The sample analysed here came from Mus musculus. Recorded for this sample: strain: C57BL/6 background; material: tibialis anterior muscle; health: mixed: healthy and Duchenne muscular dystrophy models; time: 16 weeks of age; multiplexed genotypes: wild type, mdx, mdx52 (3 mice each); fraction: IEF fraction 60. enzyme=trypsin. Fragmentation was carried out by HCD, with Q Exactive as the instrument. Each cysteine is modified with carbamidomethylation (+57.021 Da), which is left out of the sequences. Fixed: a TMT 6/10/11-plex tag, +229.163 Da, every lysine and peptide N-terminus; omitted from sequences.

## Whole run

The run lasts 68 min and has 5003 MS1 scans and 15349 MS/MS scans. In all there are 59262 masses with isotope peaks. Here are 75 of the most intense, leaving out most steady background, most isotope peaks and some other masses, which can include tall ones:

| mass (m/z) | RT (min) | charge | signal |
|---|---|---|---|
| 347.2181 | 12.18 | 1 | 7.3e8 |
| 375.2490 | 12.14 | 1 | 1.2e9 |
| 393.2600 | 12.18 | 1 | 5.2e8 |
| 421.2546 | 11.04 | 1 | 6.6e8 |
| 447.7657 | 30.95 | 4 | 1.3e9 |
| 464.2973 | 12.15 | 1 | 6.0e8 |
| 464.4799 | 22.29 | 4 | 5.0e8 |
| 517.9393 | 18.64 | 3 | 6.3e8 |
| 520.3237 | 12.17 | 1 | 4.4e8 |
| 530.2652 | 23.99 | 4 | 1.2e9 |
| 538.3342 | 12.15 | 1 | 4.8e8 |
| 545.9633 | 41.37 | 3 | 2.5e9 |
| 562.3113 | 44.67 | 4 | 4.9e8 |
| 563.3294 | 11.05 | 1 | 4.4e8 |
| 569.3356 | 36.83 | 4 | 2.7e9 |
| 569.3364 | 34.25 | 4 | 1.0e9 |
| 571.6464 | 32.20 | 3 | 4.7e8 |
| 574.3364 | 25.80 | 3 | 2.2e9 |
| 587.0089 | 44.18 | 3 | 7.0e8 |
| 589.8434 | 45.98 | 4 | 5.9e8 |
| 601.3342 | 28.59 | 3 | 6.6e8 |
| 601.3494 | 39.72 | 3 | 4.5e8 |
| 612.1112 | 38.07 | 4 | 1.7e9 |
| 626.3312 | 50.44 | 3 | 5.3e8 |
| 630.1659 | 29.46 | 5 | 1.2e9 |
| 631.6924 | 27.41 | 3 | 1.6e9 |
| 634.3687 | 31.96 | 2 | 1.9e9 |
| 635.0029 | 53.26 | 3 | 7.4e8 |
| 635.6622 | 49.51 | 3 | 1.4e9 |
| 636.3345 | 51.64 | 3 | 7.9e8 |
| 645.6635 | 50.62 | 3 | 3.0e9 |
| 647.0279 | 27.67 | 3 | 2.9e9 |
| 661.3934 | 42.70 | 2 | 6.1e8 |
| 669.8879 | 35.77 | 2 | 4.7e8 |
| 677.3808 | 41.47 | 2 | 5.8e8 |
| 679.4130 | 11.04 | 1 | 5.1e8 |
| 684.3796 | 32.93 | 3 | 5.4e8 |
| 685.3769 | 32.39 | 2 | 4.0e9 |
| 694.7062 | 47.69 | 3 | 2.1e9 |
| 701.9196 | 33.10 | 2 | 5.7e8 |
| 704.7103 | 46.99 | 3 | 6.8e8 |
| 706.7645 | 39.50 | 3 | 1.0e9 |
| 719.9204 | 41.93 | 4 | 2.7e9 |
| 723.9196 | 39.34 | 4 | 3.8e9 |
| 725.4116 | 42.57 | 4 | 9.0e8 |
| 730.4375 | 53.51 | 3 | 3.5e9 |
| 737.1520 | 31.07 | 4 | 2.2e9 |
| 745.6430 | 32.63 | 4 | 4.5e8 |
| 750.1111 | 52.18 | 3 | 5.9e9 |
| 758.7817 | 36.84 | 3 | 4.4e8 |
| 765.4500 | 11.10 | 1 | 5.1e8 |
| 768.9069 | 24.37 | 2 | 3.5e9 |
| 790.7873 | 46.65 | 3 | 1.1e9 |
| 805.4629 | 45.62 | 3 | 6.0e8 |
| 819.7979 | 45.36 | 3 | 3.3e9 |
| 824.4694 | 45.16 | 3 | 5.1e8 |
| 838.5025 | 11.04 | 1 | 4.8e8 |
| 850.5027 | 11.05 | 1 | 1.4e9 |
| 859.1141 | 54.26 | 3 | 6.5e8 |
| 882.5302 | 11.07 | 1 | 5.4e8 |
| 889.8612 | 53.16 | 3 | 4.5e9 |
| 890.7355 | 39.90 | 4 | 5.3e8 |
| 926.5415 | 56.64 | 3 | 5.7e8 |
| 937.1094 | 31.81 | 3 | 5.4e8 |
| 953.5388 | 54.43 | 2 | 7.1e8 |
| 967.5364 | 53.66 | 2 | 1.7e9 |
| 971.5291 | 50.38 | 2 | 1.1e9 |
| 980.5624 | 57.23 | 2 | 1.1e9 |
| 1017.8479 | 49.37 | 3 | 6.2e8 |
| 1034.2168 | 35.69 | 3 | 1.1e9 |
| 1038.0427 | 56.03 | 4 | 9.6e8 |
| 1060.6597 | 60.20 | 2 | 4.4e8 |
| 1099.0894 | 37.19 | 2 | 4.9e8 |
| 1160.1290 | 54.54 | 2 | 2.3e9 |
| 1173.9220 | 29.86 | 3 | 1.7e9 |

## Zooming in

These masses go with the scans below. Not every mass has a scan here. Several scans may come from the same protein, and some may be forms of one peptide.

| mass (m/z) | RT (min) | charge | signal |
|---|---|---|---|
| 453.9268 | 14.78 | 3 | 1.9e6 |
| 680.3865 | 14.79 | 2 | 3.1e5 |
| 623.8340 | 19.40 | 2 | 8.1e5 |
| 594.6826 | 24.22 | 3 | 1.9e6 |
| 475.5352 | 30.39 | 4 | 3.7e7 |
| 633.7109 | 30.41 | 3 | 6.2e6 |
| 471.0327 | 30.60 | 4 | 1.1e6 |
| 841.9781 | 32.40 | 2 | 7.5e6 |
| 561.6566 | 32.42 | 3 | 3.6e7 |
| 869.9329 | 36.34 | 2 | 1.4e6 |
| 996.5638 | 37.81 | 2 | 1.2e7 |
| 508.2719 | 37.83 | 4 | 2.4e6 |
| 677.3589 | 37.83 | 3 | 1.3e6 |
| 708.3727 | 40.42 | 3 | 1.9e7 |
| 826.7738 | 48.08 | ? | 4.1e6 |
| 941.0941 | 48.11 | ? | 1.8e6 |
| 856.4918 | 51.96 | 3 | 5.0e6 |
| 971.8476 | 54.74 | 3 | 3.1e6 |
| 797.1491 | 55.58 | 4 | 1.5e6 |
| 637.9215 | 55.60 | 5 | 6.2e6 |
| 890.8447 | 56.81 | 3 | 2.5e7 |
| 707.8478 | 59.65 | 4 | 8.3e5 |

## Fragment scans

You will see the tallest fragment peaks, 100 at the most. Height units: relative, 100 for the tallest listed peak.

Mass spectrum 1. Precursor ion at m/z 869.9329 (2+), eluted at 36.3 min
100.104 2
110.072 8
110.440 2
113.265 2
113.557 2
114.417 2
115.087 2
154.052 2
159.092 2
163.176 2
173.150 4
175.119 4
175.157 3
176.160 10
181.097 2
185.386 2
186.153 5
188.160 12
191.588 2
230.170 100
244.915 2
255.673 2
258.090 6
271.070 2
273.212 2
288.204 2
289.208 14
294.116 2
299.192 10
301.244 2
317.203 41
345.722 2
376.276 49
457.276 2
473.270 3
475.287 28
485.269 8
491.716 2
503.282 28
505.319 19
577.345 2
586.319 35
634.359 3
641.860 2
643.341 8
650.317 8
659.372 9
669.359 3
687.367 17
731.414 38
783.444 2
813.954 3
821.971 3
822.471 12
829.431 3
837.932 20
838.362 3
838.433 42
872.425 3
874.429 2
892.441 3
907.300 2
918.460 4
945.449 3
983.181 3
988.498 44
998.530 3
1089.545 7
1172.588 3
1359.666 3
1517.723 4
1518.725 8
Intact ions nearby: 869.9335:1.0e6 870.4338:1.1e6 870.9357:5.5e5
Ions assigned: 376.28 [y_1], 505.32 [y_2], 634.36 [y_3], 731.41 [y_4], 988.50 [y_6], 1089.55 [y_7], 317.20 [b_1], 503.28 [b_2], 650.32 [b_3], 1172.59 [y_8-CH4SO], 485.27 [b_2-H2O], 586.32 [b_3-CH4SO], 687.37 [b_4-CH4SO], 289.21 [a_1], 475.29 [a_2], 837.93 [p-CH4SO++], 258.09 [internal PC], 159.09 [imm W], 230.17 [whole tag]
Proposed peptide: SWM[Oxidation]TPCPEEK (prob. 0.99)
Protein: Phosphatidylinositol-glycan-specific phospholipase D (Gpld1, O70362)

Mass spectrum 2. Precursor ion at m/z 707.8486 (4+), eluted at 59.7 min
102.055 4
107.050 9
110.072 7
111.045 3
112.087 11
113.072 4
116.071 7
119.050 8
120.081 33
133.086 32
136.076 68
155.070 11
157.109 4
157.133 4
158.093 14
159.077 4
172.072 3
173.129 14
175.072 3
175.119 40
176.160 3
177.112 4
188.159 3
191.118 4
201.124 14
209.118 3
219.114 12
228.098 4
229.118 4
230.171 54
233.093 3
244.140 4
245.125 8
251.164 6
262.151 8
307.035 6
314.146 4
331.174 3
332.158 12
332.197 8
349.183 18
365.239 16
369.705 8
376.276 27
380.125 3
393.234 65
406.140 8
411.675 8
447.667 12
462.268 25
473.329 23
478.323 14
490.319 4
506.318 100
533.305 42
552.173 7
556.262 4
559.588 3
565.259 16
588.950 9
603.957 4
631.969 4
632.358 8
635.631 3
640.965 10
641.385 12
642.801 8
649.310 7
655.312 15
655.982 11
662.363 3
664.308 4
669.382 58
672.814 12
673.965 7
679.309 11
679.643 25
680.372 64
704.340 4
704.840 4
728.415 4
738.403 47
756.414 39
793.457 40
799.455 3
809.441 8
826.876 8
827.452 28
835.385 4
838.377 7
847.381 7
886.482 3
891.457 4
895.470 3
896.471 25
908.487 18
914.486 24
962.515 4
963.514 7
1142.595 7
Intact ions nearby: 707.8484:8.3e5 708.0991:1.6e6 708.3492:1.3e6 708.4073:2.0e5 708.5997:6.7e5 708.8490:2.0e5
Ions assigned: 175.12 [y_1], 262.15 [y_2], 349.18 [y_3], 462.27 [y_4], 533.31 [y_5], 680.37 [y_6], 793.46 [y_7], 908.49 [y_8], 393.23 [b_1], 506.32 [b_2], 669.38 [b_3], 756.41 [b_4], 827.45 [b_5], 914.49 [b_6], 1142.60 [b_8], 157.11 [y_1-H2O], 158.09 [y_1-NH3], 244.14 [y_2-H2O], 245.13 [y_2-NH3], 331.17 [y_3-H2O], 332.16 [y_3-NH3], 662.36 [y_6-H2O], 891.46 [y_8-NH3], 835.39 [y_15-NH3++], 738.40 [b_4-H2O], 809.44 [b_5-H2O], 896.47 [b_6-H2O], 365.24 [a_1], 478.32 [a_2], 641.39 [a_3], 728.42 [a_4], 799.46 [a_5], 159.08 [internal SA], 172.07 [internal GN], 173.13 [internal SI-CO], 175.07 [internal SS], 191.12 [internal FA-CO], 201.12 [internal SI], 219.11 [internal FA], 229.12 [internal ID], 332.20 [internal IFA], 112.09 [imm R-NH3], 120.08 [imm F], 136.08 [imm Y], 230.17 [whole tag]
Proposed peptide: YLYSASIDLNDGNVQDIFALSSR, carrying a potassium ion in place of a proton (+37.956 Da) at an undetermined site (prob. 0.90)
Protein: Kelch-like protein 41 (Klhl41, A2AUC9)

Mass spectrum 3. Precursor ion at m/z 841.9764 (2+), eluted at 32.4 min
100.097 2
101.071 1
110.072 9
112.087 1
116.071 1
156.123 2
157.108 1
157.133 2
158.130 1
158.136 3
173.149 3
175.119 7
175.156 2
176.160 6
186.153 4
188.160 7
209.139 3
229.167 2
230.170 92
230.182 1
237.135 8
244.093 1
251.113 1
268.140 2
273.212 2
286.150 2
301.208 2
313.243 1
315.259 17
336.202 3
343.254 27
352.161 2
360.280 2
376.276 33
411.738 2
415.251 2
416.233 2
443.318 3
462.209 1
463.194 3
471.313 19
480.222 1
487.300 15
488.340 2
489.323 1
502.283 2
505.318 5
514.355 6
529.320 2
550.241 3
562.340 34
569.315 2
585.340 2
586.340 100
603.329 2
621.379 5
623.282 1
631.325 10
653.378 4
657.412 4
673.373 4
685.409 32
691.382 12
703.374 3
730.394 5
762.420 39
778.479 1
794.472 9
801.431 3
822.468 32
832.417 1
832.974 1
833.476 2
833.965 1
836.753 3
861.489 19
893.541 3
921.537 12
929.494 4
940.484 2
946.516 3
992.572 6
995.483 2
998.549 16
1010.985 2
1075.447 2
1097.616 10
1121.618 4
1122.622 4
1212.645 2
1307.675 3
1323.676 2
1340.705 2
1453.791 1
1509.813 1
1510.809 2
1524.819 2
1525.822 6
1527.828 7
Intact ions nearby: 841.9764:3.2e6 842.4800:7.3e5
Ions assigned: 376.28 [y_1], 505.32 [y_2], 562.34 [y_3], 691.38 [y_4], 762.42 [y_5], 861.49 [y_6], 998.55 [y_7], 1097.62 [y_8], 1212.65 [y_9], 1340.71 [y_10], 343.25 [b_1], 471.31 [b_2], 586.34 [b_3], 685.41 [b_4], 822.47 [b_5], 411.74 [b_5++], 921.54 [b_6], 992.57 [b_7], 1121.62 [b_8], 1307.68 [b_10], 673.37 [y_4-H2O], 1323.68 [y_10-NH3], 569.32 [b_3-NH3], 315.26 [a_1], 443.32 [a_2], 657.41 [a_4], 794.47 [a_5], 893.54 [a_6], 832.97 [p-H2O++], 209.14 [internal VH-CO], 237.14 [internal VH], 244.09 [internal QD], 336.20 [internal VHV], 352.16 [internal DVH], 480.22 [internal QDVH], 101.07 [imm Q], 110.07 [imm H], 230.17 [whole tag], 833.48 [p-H2O++ M+1], 1122.62 [b_8 M+1]
Proposed peptide: LQDVHVAEGEK (prob. 0.99)
Protein: Myosin light chain kinase, smooth muscle (Mylk, Q6PDN3)

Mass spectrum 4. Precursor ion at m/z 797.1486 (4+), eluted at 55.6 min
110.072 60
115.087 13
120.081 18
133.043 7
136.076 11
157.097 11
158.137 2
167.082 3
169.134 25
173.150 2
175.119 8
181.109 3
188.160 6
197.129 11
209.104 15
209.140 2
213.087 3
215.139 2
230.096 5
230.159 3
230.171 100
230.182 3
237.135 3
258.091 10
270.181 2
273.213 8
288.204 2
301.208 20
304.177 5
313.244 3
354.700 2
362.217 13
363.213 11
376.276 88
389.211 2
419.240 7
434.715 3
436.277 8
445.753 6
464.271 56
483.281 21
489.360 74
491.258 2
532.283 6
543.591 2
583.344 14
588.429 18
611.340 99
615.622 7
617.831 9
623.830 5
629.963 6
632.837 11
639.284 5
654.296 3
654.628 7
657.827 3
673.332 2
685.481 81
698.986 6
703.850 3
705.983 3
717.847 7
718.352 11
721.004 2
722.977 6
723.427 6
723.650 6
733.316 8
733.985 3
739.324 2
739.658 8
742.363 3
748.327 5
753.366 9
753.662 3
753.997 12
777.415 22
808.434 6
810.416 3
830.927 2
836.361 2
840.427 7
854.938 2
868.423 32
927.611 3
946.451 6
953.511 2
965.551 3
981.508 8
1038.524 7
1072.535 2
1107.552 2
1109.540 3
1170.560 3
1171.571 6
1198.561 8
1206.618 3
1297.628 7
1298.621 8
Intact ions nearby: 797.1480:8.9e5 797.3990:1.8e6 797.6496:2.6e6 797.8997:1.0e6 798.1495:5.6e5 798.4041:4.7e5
Ions assigned: 376.28 [y_1], 489.36 [y_2], 588.43 [y_3], 685.48 [y_4], 965.55 [y_6], 483.28 [y_6++], 632.84 [y_9++], 301.21 [b_1], 464.27 [b_2], 611.34 [b_3], 868.42 [b_5], 981.51 [b_6], 1038.52 [b_7], 1198.56 [b_8], 1297.63 [b_9], 717.85 [b_10++], 753.37 [b_11++], 532.28 [y_7-NH3++], 623.83 [y_9-H2O++], 273.21 [a_1], 436.28 [a_2], 583.34 [a_3], 840.43 [a_5], 953.51 [a_6], 1170.56 [a_8], 169.13 [internal PV-CO], 181.11 [internal HA-CO], 197.13 [internal PV], 209.10 [internal HA], 209.14 [internal VH-CO], 213.09 [internal PD], 230.10 [internal PC-CO], 237.14 [internal VH], 258.09 [internal PC], 110.07 [imm H], 120.08 [imm F], 133.04 [imm C(cam)], 136.08 [imm Y], 230.17 [whole tag], 718.35 [b_10++ M+1], 1298.62 [b_9 M+1]
Proposed peptide: AYFPCIGCVHAISTDSPDLEPVLK with a calcium ion in place of two protons (+37.947 Da); the site is not settled (prob. 0.90)
Protein: Kininogen-1 (Kng1, O08677)

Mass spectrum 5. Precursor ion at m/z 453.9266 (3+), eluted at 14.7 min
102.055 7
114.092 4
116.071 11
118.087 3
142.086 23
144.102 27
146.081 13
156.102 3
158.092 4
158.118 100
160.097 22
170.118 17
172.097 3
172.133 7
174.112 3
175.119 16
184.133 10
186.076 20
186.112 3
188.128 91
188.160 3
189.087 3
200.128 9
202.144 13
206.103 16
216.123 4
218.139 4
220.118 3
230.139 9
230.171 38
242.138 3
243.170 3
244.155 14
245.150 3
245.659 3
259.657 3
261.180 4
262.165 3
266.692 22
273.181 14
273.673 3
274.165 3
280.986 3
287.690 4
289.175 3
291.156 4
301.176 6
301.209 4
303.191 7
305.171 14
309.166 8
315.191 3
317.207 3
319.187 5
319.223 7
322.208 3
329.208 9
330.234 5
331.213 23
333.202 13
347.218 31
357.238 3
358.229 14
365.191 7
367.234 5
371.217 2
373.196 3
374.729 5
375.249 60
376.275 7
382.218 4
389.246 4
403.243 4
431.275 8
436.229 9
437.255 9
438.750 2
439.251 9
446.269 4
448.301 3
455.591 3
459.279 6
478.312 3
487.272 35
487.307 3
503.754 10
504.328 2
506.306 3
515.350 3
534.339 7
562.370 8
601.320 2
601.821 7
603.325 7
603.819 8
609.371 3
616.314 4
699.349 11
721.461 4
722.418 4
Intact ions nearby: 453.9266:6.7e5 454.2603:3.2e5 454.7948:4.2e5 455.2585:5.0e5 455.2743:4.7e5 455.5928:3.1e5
Ions assigned: 175.12 [y_1], 266.69 [y_2++], 331.21 [y_3++], 437.26 [y_5++], 358.23 [b_1], 487.27 [b_2], 699.35 [b_4], 158.09 [y_1-NH3], 515.35 [y_2-NH3], 322.21 [y_3-H2O++], 330.23 [a_1], 459.28 [a_2], 102.06 [imm E], 230.17 [whole tag]
Proposed peptide: QEPDEKR (prob. 0.90)
Protein: Protein unc-45 homolog B (Unc45b, Q8CGY6) (or a close relative)

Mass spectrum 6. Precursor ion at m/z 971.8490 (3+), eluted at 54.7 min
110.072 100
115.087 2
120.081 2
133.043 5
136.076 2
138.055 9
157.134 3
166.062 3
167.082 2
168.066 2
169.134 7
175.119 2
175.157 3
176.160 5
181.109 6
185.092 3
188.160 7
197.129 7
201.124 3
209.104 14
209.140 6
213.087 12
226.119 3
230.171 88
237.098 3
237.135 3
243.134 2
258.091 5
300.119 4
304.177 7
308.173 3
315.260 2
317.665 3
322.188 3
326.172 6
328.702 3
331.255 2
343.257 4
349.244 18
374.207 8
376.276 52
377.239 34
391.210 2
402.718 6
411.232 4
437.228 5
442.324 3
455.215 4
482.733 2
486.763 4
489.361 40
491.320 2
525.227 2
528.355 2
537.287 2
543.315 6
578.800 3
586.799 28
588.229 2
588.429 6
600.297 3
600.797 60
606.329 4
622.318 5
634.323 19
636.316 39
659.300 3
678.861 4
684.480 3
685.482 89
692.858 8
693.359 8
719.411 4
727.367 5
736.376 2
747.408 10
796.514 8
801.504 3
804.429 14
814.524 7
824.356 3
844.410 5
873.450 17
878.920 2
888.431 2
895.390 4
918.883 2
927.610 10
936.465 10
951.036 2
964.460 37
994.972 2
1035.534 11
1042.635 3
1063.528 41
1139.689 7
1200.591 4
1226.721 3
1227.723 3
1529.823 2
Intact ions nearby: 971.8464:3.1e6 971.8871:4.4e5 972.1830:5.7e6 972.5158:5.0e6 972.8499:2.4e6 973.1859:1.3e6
Compared with scan 4, this peptide measures about 272.04 Da lighter. Recurring here: that scan's y_1, y_2, y_3 and y_4.
Ions assigned: 376.28 [y_1], 489.36 [y_2], 588.43 [y_3], 685.48 [y_4], 814.52 [y_5], 927.61 [y_6], 1042.64 [y_7], 1139.69 [y_8], 1226.72 [y_9], 1529.82 [y_12], 377.24 [b_1], 634.32 [b_3], 747.41 [b_4], 804.43 [b_5], 964.46 [b_6], 1063.53 [b_7], 1200.59 [b_8], 600.80 [b_8++], 636.32 [b_9++], 692.86 [b_10++], 736.38 [b_11++], 844.41 [b_13++], 796.51 [y_5-H2O], 727.37 [b_11-H2O++], 878.92 [b_14-H2O++], 349.24 [a_1], 606.33 [a_3], 719.41 [a_4], 936.47 [a_6], 1035.53 [a_7], 167.08 [internal SP-H2O], 169.13 [internal PV-CO], 181.11 [internal HA-CO], 185.09 [internal SP], 197.13 [internal PV], 201.12 [internal IS], 209.10 [internal HA], 209.14 [internal VH-CO], 213.09 [internal PD], 237.14 [internal VH], 243.13 [internal LE], 258.09 [internal PC], 300.12 [internal DSP], 308.17 [internal VHA], 322.19 [internal HAI], 326.17 [internal PDL], 455.22 [internal PDLE], 588.23 [internal PCIGC], 110.07 [imm H], 120.08 [imm F], 133.04 [imm C(cam)], 230.17 [whole tag], 693.36 [b_10++ M+1], 1227.72 [y_9 M+1]
Proposed peptide: FPCIGCVHAISTDSPDLEPVLK (prob. 0.99)
Protein: Kininogen-1 (Kng1, O08677)

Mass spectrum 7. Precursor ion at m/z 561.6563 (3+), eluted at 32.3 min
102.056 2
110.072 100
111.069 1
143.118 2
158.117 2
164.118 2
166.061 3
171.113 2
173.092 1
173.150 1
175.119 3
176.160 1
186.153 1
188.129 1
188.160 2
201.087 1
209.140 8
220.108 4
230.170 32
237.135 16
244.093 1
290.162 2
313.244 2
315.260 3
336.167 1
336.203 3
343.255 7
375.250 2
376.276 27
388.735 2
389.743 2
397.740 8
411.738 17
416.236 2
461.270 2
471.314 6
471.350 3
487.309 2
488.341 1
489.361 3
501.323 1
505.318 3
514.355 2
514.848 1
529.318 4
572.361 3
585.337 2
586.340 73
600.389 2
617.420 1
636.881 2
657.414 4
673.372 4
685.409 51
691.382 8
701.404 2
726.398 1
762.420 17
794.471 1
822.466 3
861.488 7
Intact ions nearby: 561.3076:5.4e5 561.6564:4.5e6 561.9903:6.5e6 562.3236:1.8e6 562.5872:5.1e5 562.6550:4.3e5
The same neutral mass as scan 3, at another charge and at about the same time. Shared peaks include scan 3's b_4, b_5, b_5++, y_1, y_2, y_4, y_5 and y_6.
Ions assigned: 376.28 [y_1], 505.32 [y_2], 691.38 [y_4], 762.42 [y_5], 861.49 [y_6], 343.26 [b_1], 471.31 [b_2], 586.34 [b_3], 685.41 [b_4], 822.47 [b_5], 411.74 [b_5++], 461.27 [b_6++], 487.31 [y_2-H2O], 673.37 [y_4-H2O], 315.26 [a_1], 657.41 [a_4], 794.47 [a_5], 143.12 [internal VA-CO], 171.11 [internal VA], 173.09 [internal AE-CO], 201.09 [internal AE], 209.14 [internal VH-CO], 237.14 [internal VH], 244.09 [internal QD], 336.20 [internal VHV], 102.06 [imm E], 110.07 [imm H], 230.17 [whole tag]
Proposed peptide: LQDVHVAEGEK (prob. 0.99)
Protein: Myosin light chain kinase, smooth muscle (Mylk, Q6PDN3)

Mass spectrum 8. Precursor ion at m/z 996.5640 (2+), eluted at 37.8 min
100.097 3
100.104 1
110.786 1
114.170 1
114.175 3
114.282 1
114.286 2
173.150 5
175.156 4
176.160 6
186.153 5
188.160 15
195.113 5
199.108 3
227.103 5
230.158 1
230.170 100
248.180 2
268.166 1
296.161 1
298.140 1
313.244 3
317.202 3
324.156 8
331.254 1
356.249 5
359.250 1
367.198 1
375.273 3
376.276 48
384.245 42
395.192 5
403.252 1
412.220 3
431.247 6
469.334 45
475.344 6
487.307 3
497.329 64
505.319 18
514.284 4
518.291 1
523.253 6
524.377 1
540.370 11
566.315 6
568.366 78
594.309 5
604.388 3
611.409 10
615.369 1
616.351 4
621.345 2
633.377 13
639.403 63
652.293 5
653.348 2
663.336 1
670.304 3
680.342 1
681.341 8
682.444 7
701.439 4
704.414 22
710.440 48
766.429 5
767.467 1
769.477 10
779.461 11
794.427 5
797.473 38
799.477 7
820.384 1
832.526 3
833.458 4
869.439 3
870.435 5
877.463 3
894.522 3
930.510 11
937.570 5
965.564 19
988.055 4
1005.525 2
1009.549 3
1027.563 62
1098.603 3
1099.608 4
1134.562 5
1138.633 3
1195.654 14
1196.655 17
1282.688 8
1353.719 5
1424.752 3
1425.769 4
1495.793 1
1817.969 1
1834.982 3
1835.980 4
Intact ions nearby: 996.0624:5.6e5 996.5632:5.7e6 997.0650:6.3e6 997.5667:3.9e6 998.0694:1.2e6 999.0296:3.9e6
Ions assigned: 376.28 [y_1], 505.32 [y_2], 633.38 [y_3], 704.41 [y_4], 833.46 [y_5], 930.51 [y_6], 1027.56 [y_7], 1098.60 [y_8], 1195.65 [y_9], 1282.69 [y_10], 1353.72 [y_11], 1424.75 [y_12], 1495.79 [y_13], 384.25 [b_2], 497.33 [b_3], 568.37 [b_4], 639.40 [b_5], 710.44 [b_6], 797.47 [b_7], 894.52 [b_8], 965.56 [b_9], 359.25 [y_1-NH3], 487.31 [y_2-H2O], 615.37 [y_3-H2O], 616.35 [y_3-NH3], 1009.55 [y_7-H2O], 779.46 [b_7-H2O], 356.25 [a_2], 469.33 [a_3], 540.37 [a_4], 611.41 [a_5], 682.44 [a_6], 769.48 [a_7], 937.57 [a_9], 988.06 [p-NH3++], 195.11 [internal PP], 199.11 [internal PE-CO], 227.10 [internal PE], 298.14 [internal PEA], 324.16 [internal PPE], 395.19 [internal APPE], 523.25 [internal PPEAQ], 652.29 [internal PPEAQE], 230.17 [whole tag], 1099.61 [y_8 M+1], 1196.66 [y_9 M+1]
Proposed peptide: PGLAAASPAPPEAQEK (prob. 0.99)
Protein: Cytochrome c oxidase copper chaperone (Cox17, P56394)

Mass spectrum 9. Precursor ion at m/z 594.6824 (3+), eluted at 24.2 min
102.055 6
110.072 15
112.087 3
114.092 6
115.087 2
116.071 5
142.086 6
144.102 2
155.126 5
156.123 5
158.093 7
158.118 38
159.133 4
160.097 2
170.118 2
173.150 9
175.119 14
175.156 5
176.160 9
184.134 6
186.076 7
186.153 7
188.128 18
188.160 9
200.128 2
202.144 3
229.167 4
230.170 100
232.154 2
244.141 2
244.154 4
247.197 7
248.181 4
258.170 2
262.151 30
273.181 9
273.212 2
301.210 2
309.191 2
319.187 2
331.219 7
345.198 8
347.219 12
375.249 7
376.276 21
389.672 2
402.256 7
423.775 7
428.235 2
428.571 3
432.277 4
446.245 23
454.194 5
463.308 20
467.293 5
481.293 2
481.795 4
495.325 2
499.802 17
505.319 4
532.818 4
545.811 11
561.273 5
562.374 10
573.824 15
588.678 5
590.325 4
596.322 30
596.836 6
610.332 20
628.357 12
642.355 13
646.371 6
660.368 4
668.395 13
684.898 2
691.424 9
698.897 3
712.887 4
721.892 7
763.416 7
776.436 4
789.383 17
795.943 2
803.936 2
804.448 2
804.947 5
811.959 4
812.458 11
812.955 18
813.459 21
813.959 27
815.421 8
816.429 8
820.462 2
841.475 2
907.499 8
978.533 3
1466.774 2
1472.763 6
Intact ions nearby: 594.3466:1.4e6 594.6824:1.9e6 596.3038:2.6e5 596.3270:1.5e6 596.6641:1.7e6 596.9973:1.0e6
Ions assigned: 376.28 [y_1], 463.31 [y_2], 232.15 [y_2++], 562.37 [y_3], 691.42 [y_4], 820.46 [y_5], 907.50 [y_6], 978.53 [y_7], 668.40 [y_8++], 331.22 [b_1], 446.25 [b_2], 402.26 [b_3++], 481.29 [b_5++], 545.81 [b_6++], 610.33 [b_7++], 273.18 [y_3-NH3++], 428.24 [b_2-H2O], 588.68 [p-NH3+++], 102.06 [imm E], 230.17 [whole tag], 481.80 [b_5++ M+1]
Proposed peptide: TDKASEEVSK picked at isotope +1 (prob. 0.99)
Protein: Calcium-binding protein 39-like (Cab39l, Q9DB16)

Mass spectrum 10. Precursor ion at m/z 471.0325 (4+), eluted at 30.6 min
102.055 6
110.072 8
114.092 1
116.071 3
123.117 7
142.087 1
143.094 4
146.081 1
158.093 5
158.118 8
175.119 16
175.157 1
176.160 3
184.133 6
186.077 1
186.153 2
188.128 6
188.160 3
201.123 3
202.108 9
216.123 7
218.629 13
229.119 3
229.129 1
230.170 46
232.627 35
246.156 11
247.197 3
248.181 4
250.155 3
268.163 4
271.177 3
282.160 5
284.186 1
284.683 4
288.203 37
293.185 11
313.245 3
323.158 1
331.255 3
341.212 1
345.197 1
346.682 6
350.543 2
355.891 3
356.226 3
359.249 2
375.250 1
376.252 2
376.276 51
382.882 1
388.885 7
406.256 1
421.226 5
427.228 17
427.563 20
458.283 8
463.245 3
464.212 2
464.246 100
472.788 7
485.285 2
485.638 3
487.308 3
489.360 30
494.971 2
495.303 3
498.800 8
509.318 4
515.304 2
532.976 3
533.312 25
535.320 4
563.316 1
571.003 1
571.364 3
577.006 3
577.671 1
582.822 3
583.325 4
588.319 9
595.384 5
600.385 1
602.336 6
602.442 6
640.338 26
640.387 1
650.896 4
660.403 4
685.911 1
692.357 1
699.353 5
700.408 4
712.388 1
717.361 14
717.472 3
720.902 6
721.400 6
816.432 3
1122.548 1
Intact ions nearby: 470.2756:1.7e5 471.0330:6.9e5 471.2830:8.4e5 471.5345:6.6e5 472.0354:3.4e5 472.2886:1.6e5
Ions assigned: 376.28 [y_1], 489.36 [y_2], 602.44 [y_3], 717.47 [y_4], 595.38 [y_6++], 464.25 [b_2], 232.63 [b_2++], 563.32 [b_3], 282.16 [b_3++], 692.36 [b_4], 346.68 [b_4++], 350.54 [b_5+++], 582.82 [b_6++], 388.89 [b_6+++], 640.34 [b_7++], 427.23 [b_7+++], 359.25 [y_1-NH3], 650.90 [y_7-H2O++], 535.32 [a_3], 201.12 [internal VE-CO], 229.12 [internal VE], 487.31 [internal EK], 588.32 [internal KDD], 602.34 [internal EKD], 717.36 [internal EKDD], 102.06 [imm E], 110.07 [imm H], 230.17 [whole tag], 427.56 [b_7+++ M+1], 583.33 [b_6++ M+1]
Proposed peptide: D[Dehydrated]HVEKDDIIK (prob. 0.65)
Protein: Kelch-like protein 41 (Klhl41, A2AUC9), if the peptide is right

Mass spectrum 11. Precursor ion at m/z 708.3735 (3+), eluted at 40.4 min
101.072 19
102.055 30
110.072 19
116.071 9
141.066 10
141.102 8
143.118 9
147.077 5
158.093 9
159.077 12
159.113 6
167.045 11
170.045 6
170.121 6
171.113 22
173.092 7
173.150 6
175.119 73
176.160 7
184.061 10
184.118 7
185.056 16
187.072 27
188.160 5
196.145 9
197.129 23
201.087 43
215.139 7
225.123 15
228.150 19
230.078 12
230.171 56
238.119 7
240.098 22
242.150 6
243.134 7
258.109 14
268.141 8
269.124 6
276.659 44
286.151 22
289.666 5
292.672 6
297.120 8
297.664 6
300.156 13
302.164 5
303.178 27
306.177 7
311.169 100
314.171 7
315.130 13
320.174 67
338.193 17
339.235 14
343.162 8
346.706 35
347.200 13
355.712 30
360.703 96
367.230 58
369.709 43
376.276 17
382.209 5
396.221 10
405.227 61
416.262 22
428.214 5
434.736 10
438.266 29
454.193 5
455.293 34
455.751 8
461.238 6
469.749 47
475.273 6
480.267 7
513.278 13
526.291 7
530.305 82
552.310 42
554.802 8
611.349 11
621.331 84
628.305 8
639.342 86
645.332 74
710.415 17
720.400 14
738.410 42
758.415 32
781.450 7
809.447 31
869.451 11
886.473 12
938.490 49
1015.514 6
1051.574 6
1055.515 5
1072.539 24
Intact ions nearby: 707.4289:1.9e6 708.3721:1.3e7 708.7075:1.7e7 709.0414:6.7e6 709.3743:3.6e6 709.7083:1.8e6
Ions assigned: no ion series assigned
Proposed peptide: no reliable match

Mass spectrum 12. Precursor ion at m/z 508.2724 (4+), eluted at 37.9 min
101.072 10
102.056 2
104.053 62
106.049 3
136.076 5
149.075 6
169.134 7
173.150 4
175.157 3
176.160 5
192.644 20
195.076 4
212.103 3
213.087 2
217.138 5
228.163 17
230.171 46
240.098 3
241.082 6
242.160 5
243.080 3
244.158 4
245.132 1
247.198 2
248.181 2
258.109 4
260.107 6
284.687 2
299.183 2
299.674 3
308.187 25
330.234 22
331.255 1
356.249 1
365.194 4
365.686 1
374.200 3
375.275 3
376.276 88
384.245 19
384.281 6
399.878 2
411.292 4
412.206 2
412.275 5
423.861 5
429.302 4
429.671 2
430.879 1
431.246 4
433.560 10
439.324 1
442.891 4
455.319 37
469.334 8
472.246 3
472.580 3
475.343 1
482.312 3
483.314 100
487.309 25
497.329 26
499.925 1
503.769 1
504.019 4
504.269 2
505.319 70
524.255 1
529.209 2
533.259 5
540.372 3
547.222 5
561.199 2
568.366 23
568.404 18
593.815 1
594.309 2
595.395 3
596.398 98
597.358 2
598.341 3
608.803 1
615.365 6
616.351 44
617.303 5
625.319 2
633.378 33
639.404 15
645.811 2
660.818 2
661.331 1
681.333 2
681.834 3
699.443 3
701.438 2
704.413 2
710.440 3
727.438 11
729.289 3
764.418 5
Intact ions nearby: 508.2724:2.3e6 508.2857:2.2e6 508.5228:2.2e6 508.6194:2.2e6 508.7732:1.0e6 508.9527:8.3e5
Relative to scan 8, the neutral mass is about 37.95 Da heavier. Shared peaks include that scan's b_3, b_4, b_5, b_6, y_1, y_2, y_3 and y_4.
Ions assigned: 376.28 [y_1], 505.32 [y_2], 633.38 [y_3], 704.41 [y_4], 533.26 [y_7++], 617.30 [y_9++], 660.82 [y_10++], 384.25 [b_2], 497.33 [b_3], 568.37 [b_4], 639.40 [b_5], 710.44 [b_6], 487.31 [y_2-H2O], 244.16 [y_2-H2O++], 615.37 [y_3-H2O], 616.35 [y_3-NH3], 308.19 [y_3-H2O++], 524.26 [y_7-H2O++], 356.25 [a_2], 469.33 [a_3], 540.37 [a_4], 503.77 [p-H2O++++], 504.02 [p-NH3++++], 561.20 [internal PPE[Cation:Ca]AQ], 101.07 [imm Q], 102.06 [imm E], 230.17 [whole tag], 504.27 [p-NH3++++ M+1]
Proposed peptide: PGLAAASPAPPEAQEK with a calcium ion in place of two protons (+37.947 Da) (unlocalised) (prob. 0.90)
Protein: Cytochrome c oxidase copper chaperone (Cox17, P56394)

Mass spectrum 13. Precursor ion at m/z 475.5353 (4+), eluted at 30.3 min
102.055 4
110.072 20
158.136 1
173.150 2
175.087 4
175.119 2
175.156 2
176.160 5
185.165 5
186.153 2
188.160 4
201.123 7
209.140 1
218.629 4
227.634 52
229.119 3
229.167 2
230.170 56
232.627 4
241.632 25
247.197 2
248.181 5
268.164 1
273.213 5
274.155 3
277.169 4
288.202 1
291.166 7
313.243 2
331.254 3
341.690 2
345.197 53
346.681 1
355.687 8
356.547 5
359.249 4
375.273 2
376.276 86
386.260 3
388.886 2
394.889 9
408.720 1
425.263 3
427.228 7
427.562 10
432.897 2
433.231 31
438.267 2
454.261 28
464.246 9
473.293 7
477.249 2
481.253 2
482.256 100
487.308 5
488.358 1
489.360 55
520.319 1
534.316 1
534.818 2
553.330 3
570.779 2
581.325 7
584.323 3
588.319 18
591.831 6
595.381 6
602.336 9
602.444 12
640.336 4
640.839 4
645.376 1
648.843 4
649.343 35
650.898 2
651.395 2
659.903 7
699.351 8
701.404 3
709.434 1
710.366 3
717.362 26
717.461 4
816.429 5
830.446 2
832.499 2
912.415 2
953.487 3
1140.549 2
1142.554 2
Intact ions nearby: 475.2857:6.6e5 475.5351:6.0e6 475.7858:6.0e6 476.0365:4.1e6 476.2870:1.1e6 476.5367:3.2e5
Ions assigned: 376.28 [y_1], 489.36 [y_2], 602.44 [y_3], 832.50 [y_5], 595.38 [y_6++], 659.90 [y_7++], 709.43 [y_8++], 473.29 [y_8+++], 345.20 [b_1], 482.26 [b_2], 241.63 [b_2++], 581.33 [b_3], 291.17 [b_3++], 710.37 [b_4], 355.69 [b_4++], 534.32 [b_5++], 356.55 [b_5+++], 591.83 [b_6++], 394.89 [b_6+++], 649.34 [b_7++], 433.23 [b_7+++], 359.25 [y_1-NH3], 650.90 [y_7-H2O++], 651.40 [y_7-NH3++], 464.25 [b_2-H2O], 232.63 [b_2-H2O++], 346.68 [b_4-H2O++], 640.34 [b_7-H2O++], 454.26 [a_2], 553.33 [a_3], 201.12 [internal VE-CO], 229.12 [internal VE], 487.31 [internal EK], 584.32 [internal EKD-H2O], 588.32 [internal KDD], 602.34 [internal EKD], 701.40 [internal VEKD], 717.36 [internal EKDD], 102.06 [imm E], 110.07 [imm H], 230.17 [whole tag], 640.84 [b_7-H2O++ M+1]
Proposed peptide: DHVEKDDIIK (prob. 0.99)
Protein: Kelch-like protein 41 (Klhl41, A2AUC9)

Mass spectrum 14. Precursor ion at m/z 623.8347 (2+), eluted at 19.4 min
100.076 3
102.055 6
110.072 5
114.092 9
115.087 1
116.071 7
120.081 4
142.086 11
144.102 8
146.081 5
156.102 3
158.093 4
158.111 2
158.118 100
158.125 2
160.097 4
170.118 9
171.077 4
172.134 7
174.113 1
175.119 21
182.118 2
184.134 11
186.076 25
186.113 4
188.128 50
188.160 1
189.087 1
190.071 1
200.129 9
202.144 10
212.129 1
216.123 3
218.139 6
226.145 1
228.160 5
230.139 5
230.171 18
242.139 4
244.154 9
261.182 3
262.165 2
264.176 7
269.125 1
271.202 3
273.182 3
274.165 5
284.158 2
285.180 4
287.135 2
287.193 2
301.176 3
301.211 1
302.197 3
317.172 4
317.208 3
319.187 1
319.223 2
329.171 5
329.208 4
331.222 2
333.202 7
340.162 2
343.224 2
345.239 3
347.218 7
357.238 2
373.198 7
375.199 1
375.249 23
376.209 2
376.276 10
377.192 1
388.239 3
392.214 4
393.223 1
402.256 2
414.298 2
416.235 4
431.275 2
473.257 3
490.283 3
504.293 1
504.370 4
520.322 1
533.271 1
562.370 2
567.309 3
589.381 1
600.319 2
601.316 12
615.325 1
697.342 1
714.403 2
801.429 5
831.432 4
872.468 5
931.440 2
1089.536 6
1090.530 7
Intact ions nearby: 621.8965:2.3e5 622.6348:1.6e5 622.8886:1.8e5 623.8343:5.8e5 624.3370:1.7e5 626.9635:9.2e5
Ions assigned: 175.12 [y_1], 375.20 [y_3], 533.27 [y_5], 831.43 [y_8], 287.19 [b_1], 416.24 [b_2], 473.26 [b_3], 601.32 [b_4], 714.40 [b_5], 801.43 [b_6], 872.47 [b_7], 158.09 [y_1-NH3], 287.14 [y_2-NH3], 388.24 [a_2], 615.33 [p-NH3++], 102.06 [imm E], 230.17 [whole tag]
Proposed peptide: GEGQLSAAER (prob. 0.90)
Protein: Elongation factor 2 (Eef2, P58252)

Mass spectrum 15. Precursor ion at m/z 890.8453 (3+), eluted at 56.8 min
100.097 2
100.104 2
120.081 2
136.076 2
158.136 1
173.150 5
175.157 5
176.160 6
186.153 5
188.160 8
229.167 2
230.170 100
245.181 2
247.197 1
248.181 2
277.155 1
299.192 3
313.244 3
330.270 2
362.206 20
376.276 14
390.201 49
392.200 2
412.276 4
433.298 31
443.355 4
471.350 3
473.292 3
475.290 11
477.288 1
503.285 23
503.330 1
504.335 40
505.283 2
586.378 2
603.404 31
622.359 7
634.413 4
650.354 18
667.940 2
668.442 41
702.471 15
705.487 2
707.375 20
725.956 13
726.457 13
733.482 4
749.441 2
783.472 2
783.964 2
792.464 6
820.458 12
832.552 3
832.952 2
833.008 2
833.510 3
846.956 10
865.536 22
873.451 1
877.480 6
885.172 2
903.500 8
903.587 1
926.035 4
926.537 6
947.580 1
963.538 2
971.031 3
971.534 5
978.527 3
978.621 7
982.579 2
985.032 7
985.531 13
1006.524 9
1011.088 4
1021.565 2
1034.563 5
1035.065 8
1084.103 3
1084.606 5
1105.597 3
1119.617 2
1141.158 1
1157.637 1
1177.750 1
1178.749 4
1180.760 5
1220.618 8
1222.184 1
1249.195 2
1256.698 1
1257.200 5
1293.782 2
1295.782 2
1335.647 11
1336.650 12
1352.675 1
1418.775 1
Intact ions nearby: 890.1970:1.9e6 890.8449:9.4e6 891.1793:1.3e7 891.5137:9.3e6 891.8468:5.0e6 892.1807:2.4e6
Ions assigned: 376.28 [y_1], 433.30 [y_2], 504.34 [y_3], 603.40 [y_4], 702.47 [y_5], 865.54 [y_6], 978.62 [y_7], 668.44 [y_8++], 725.96 [y_9++], 783.47 [y_10++], 833.01 [y_11++], 926.04 [y_13++], 982.58 [y_14++], 1011.09 [y_15++], 1141.16 [y_17++], 390.20 [b_1], 503.29 [b_2], 650.35 [b_3], 707.38 [b_4], 820.46 [b_5], 877.48 [b_6], 1006.52 [b_7], 1105.60 [b_8], 1220.62 [b_9], 1335.65 [b_10], 846.96 [b_11++], 903.50 [b_12++], 985.03 [b_13++], 1034.56 [b_14++], 1084.10 [b_15++], 1119.62 [b_16++], 586.38 [y_4-NH3], 362.21 [a_1], 475.29 [a_2], 622.36 [a_3], 792.46 [a_5], 978.53 [a_7], 885.17 [p-NH3+++], 277.16 [internal IY], 443.36 [internal KI-CO], 471.35 [internal KI], 473.29 [internal DK], 634.41 [internal KIY], 733.48 [internal KIYV], 749.44 [internal DKIY], 120.08 [imm F], 136.08 [imm Y], 230.17 [whole tag], 726.46 [y_9++ M+1], 833.51 [y_11++ M+1], 926.54 [y_13++ M+1], 985.53 [b_13++ M+1], 1035.07 [b_14++ M+1], 1084.61 [b_15++ M+1], 1336.65 [b_10 M+1]
Proposed peptide: CLFGLGEVDDKIYVVAGK (prob. 0.99)
Protein: Kelch-like protein 41 (Klhl41, A2AUC9)

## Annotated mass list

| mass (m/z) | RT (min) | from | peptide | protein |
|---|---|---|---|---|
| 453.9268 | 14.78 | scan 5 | QEPDEKR | Unc45b (or a close relative) |
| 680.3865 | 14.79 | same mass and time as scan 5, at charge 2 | QEPDEKR | Unc45b (or a close relative) |
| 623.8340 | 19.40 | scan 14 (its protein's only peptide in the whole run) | GEGQLSAAER | Eef2 (rests on one peptide) |
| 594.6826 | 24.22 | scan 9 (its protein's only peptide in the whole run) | TDKASEEVSK picked at isotope +1 | Cab39l (rests on one peptide) |
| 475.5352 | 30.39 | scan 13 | DHVEKDDIIK | Klhl41 |
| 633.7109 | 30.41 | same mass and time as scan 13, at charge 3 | DHVEKDDIIK | Klhl41 |
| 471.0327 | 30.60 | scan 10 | D[Dehydrated]HVEKDDIIK (uncertain) | Klhl41, if the peptide is right |
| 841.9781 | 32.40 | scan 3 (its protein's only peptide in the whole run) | LQDVHVAEGEK | Mylk (rests on one peptide) |
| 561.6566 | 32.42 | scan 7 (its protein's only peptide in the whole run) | LQDVHVAEGEK | Mylk (rests on one peptide) |
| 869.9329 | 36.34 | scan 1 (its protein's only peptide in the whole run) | SWM[Oxidation]TPCPEEK | Gpld1 (rests on one peptide) |
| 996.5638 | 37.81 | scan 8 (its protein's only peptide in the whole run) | PGLAAASPAPPEAQEK | Cox17 (rests on one peptide) |
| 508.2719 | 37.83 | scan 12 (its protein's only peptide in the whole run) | PGLAAASPAPPEAQEK with a calcium ion in place of two protons (+37.947 Da) (unlocalised) | Cox17 (rests on one peptide) |
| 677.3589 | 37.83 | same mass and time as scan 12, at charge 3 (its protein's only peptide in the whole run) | PGLAAASPAPPEAQEK and a calcium ion in place of two protons (+37.947 Da), position not fixed by the fragments | Cox17 (rests on one peptide) |
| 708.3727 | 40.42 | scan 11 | unknown | - |
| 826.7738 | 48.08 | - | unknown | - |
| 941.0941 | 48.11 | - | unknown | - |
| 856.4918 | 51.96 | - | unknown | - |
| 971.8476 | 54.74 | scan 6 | FPCIGCVHAISTDSPDLEPVLK | Kng1 |
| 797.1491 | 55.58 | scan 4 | AYFPCIGCVHAISTDSPDLEPVLK with a calcium ion in place of two protons (+37.947 Da) (unlocalised) | Kng1 |
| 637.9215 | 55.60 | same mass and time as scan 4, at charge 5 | AYFPCIGCVHAISTDSPDLEPVLK plus a calcium ion in place of two protons (+37.947 Da), site not determined | Kng1 |
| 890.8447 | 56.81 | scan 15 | CLFGLGEVDDKIYVVAGK | Klhl41 |
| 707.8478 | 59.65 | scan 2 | YLYSASIDLNDGNVQDIFALSSR with a potassium ion in place of a proton (+37.956 Da); the site is not settled | Klhl41 |

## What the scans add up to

- Scans 2, 13 and 15: 3 peptides of Kelch-like protein 41 (Klhl41, A2AUC9). These scans cover residues 90-112, 234-243 and 389-406 of its 606 residues. Scan 10 may belong here too.
- Scans 4 and 6: 2 peptides of Kininogen-1 (Kng1, O08677). These scans cover residues 137-160 of its 661 residues.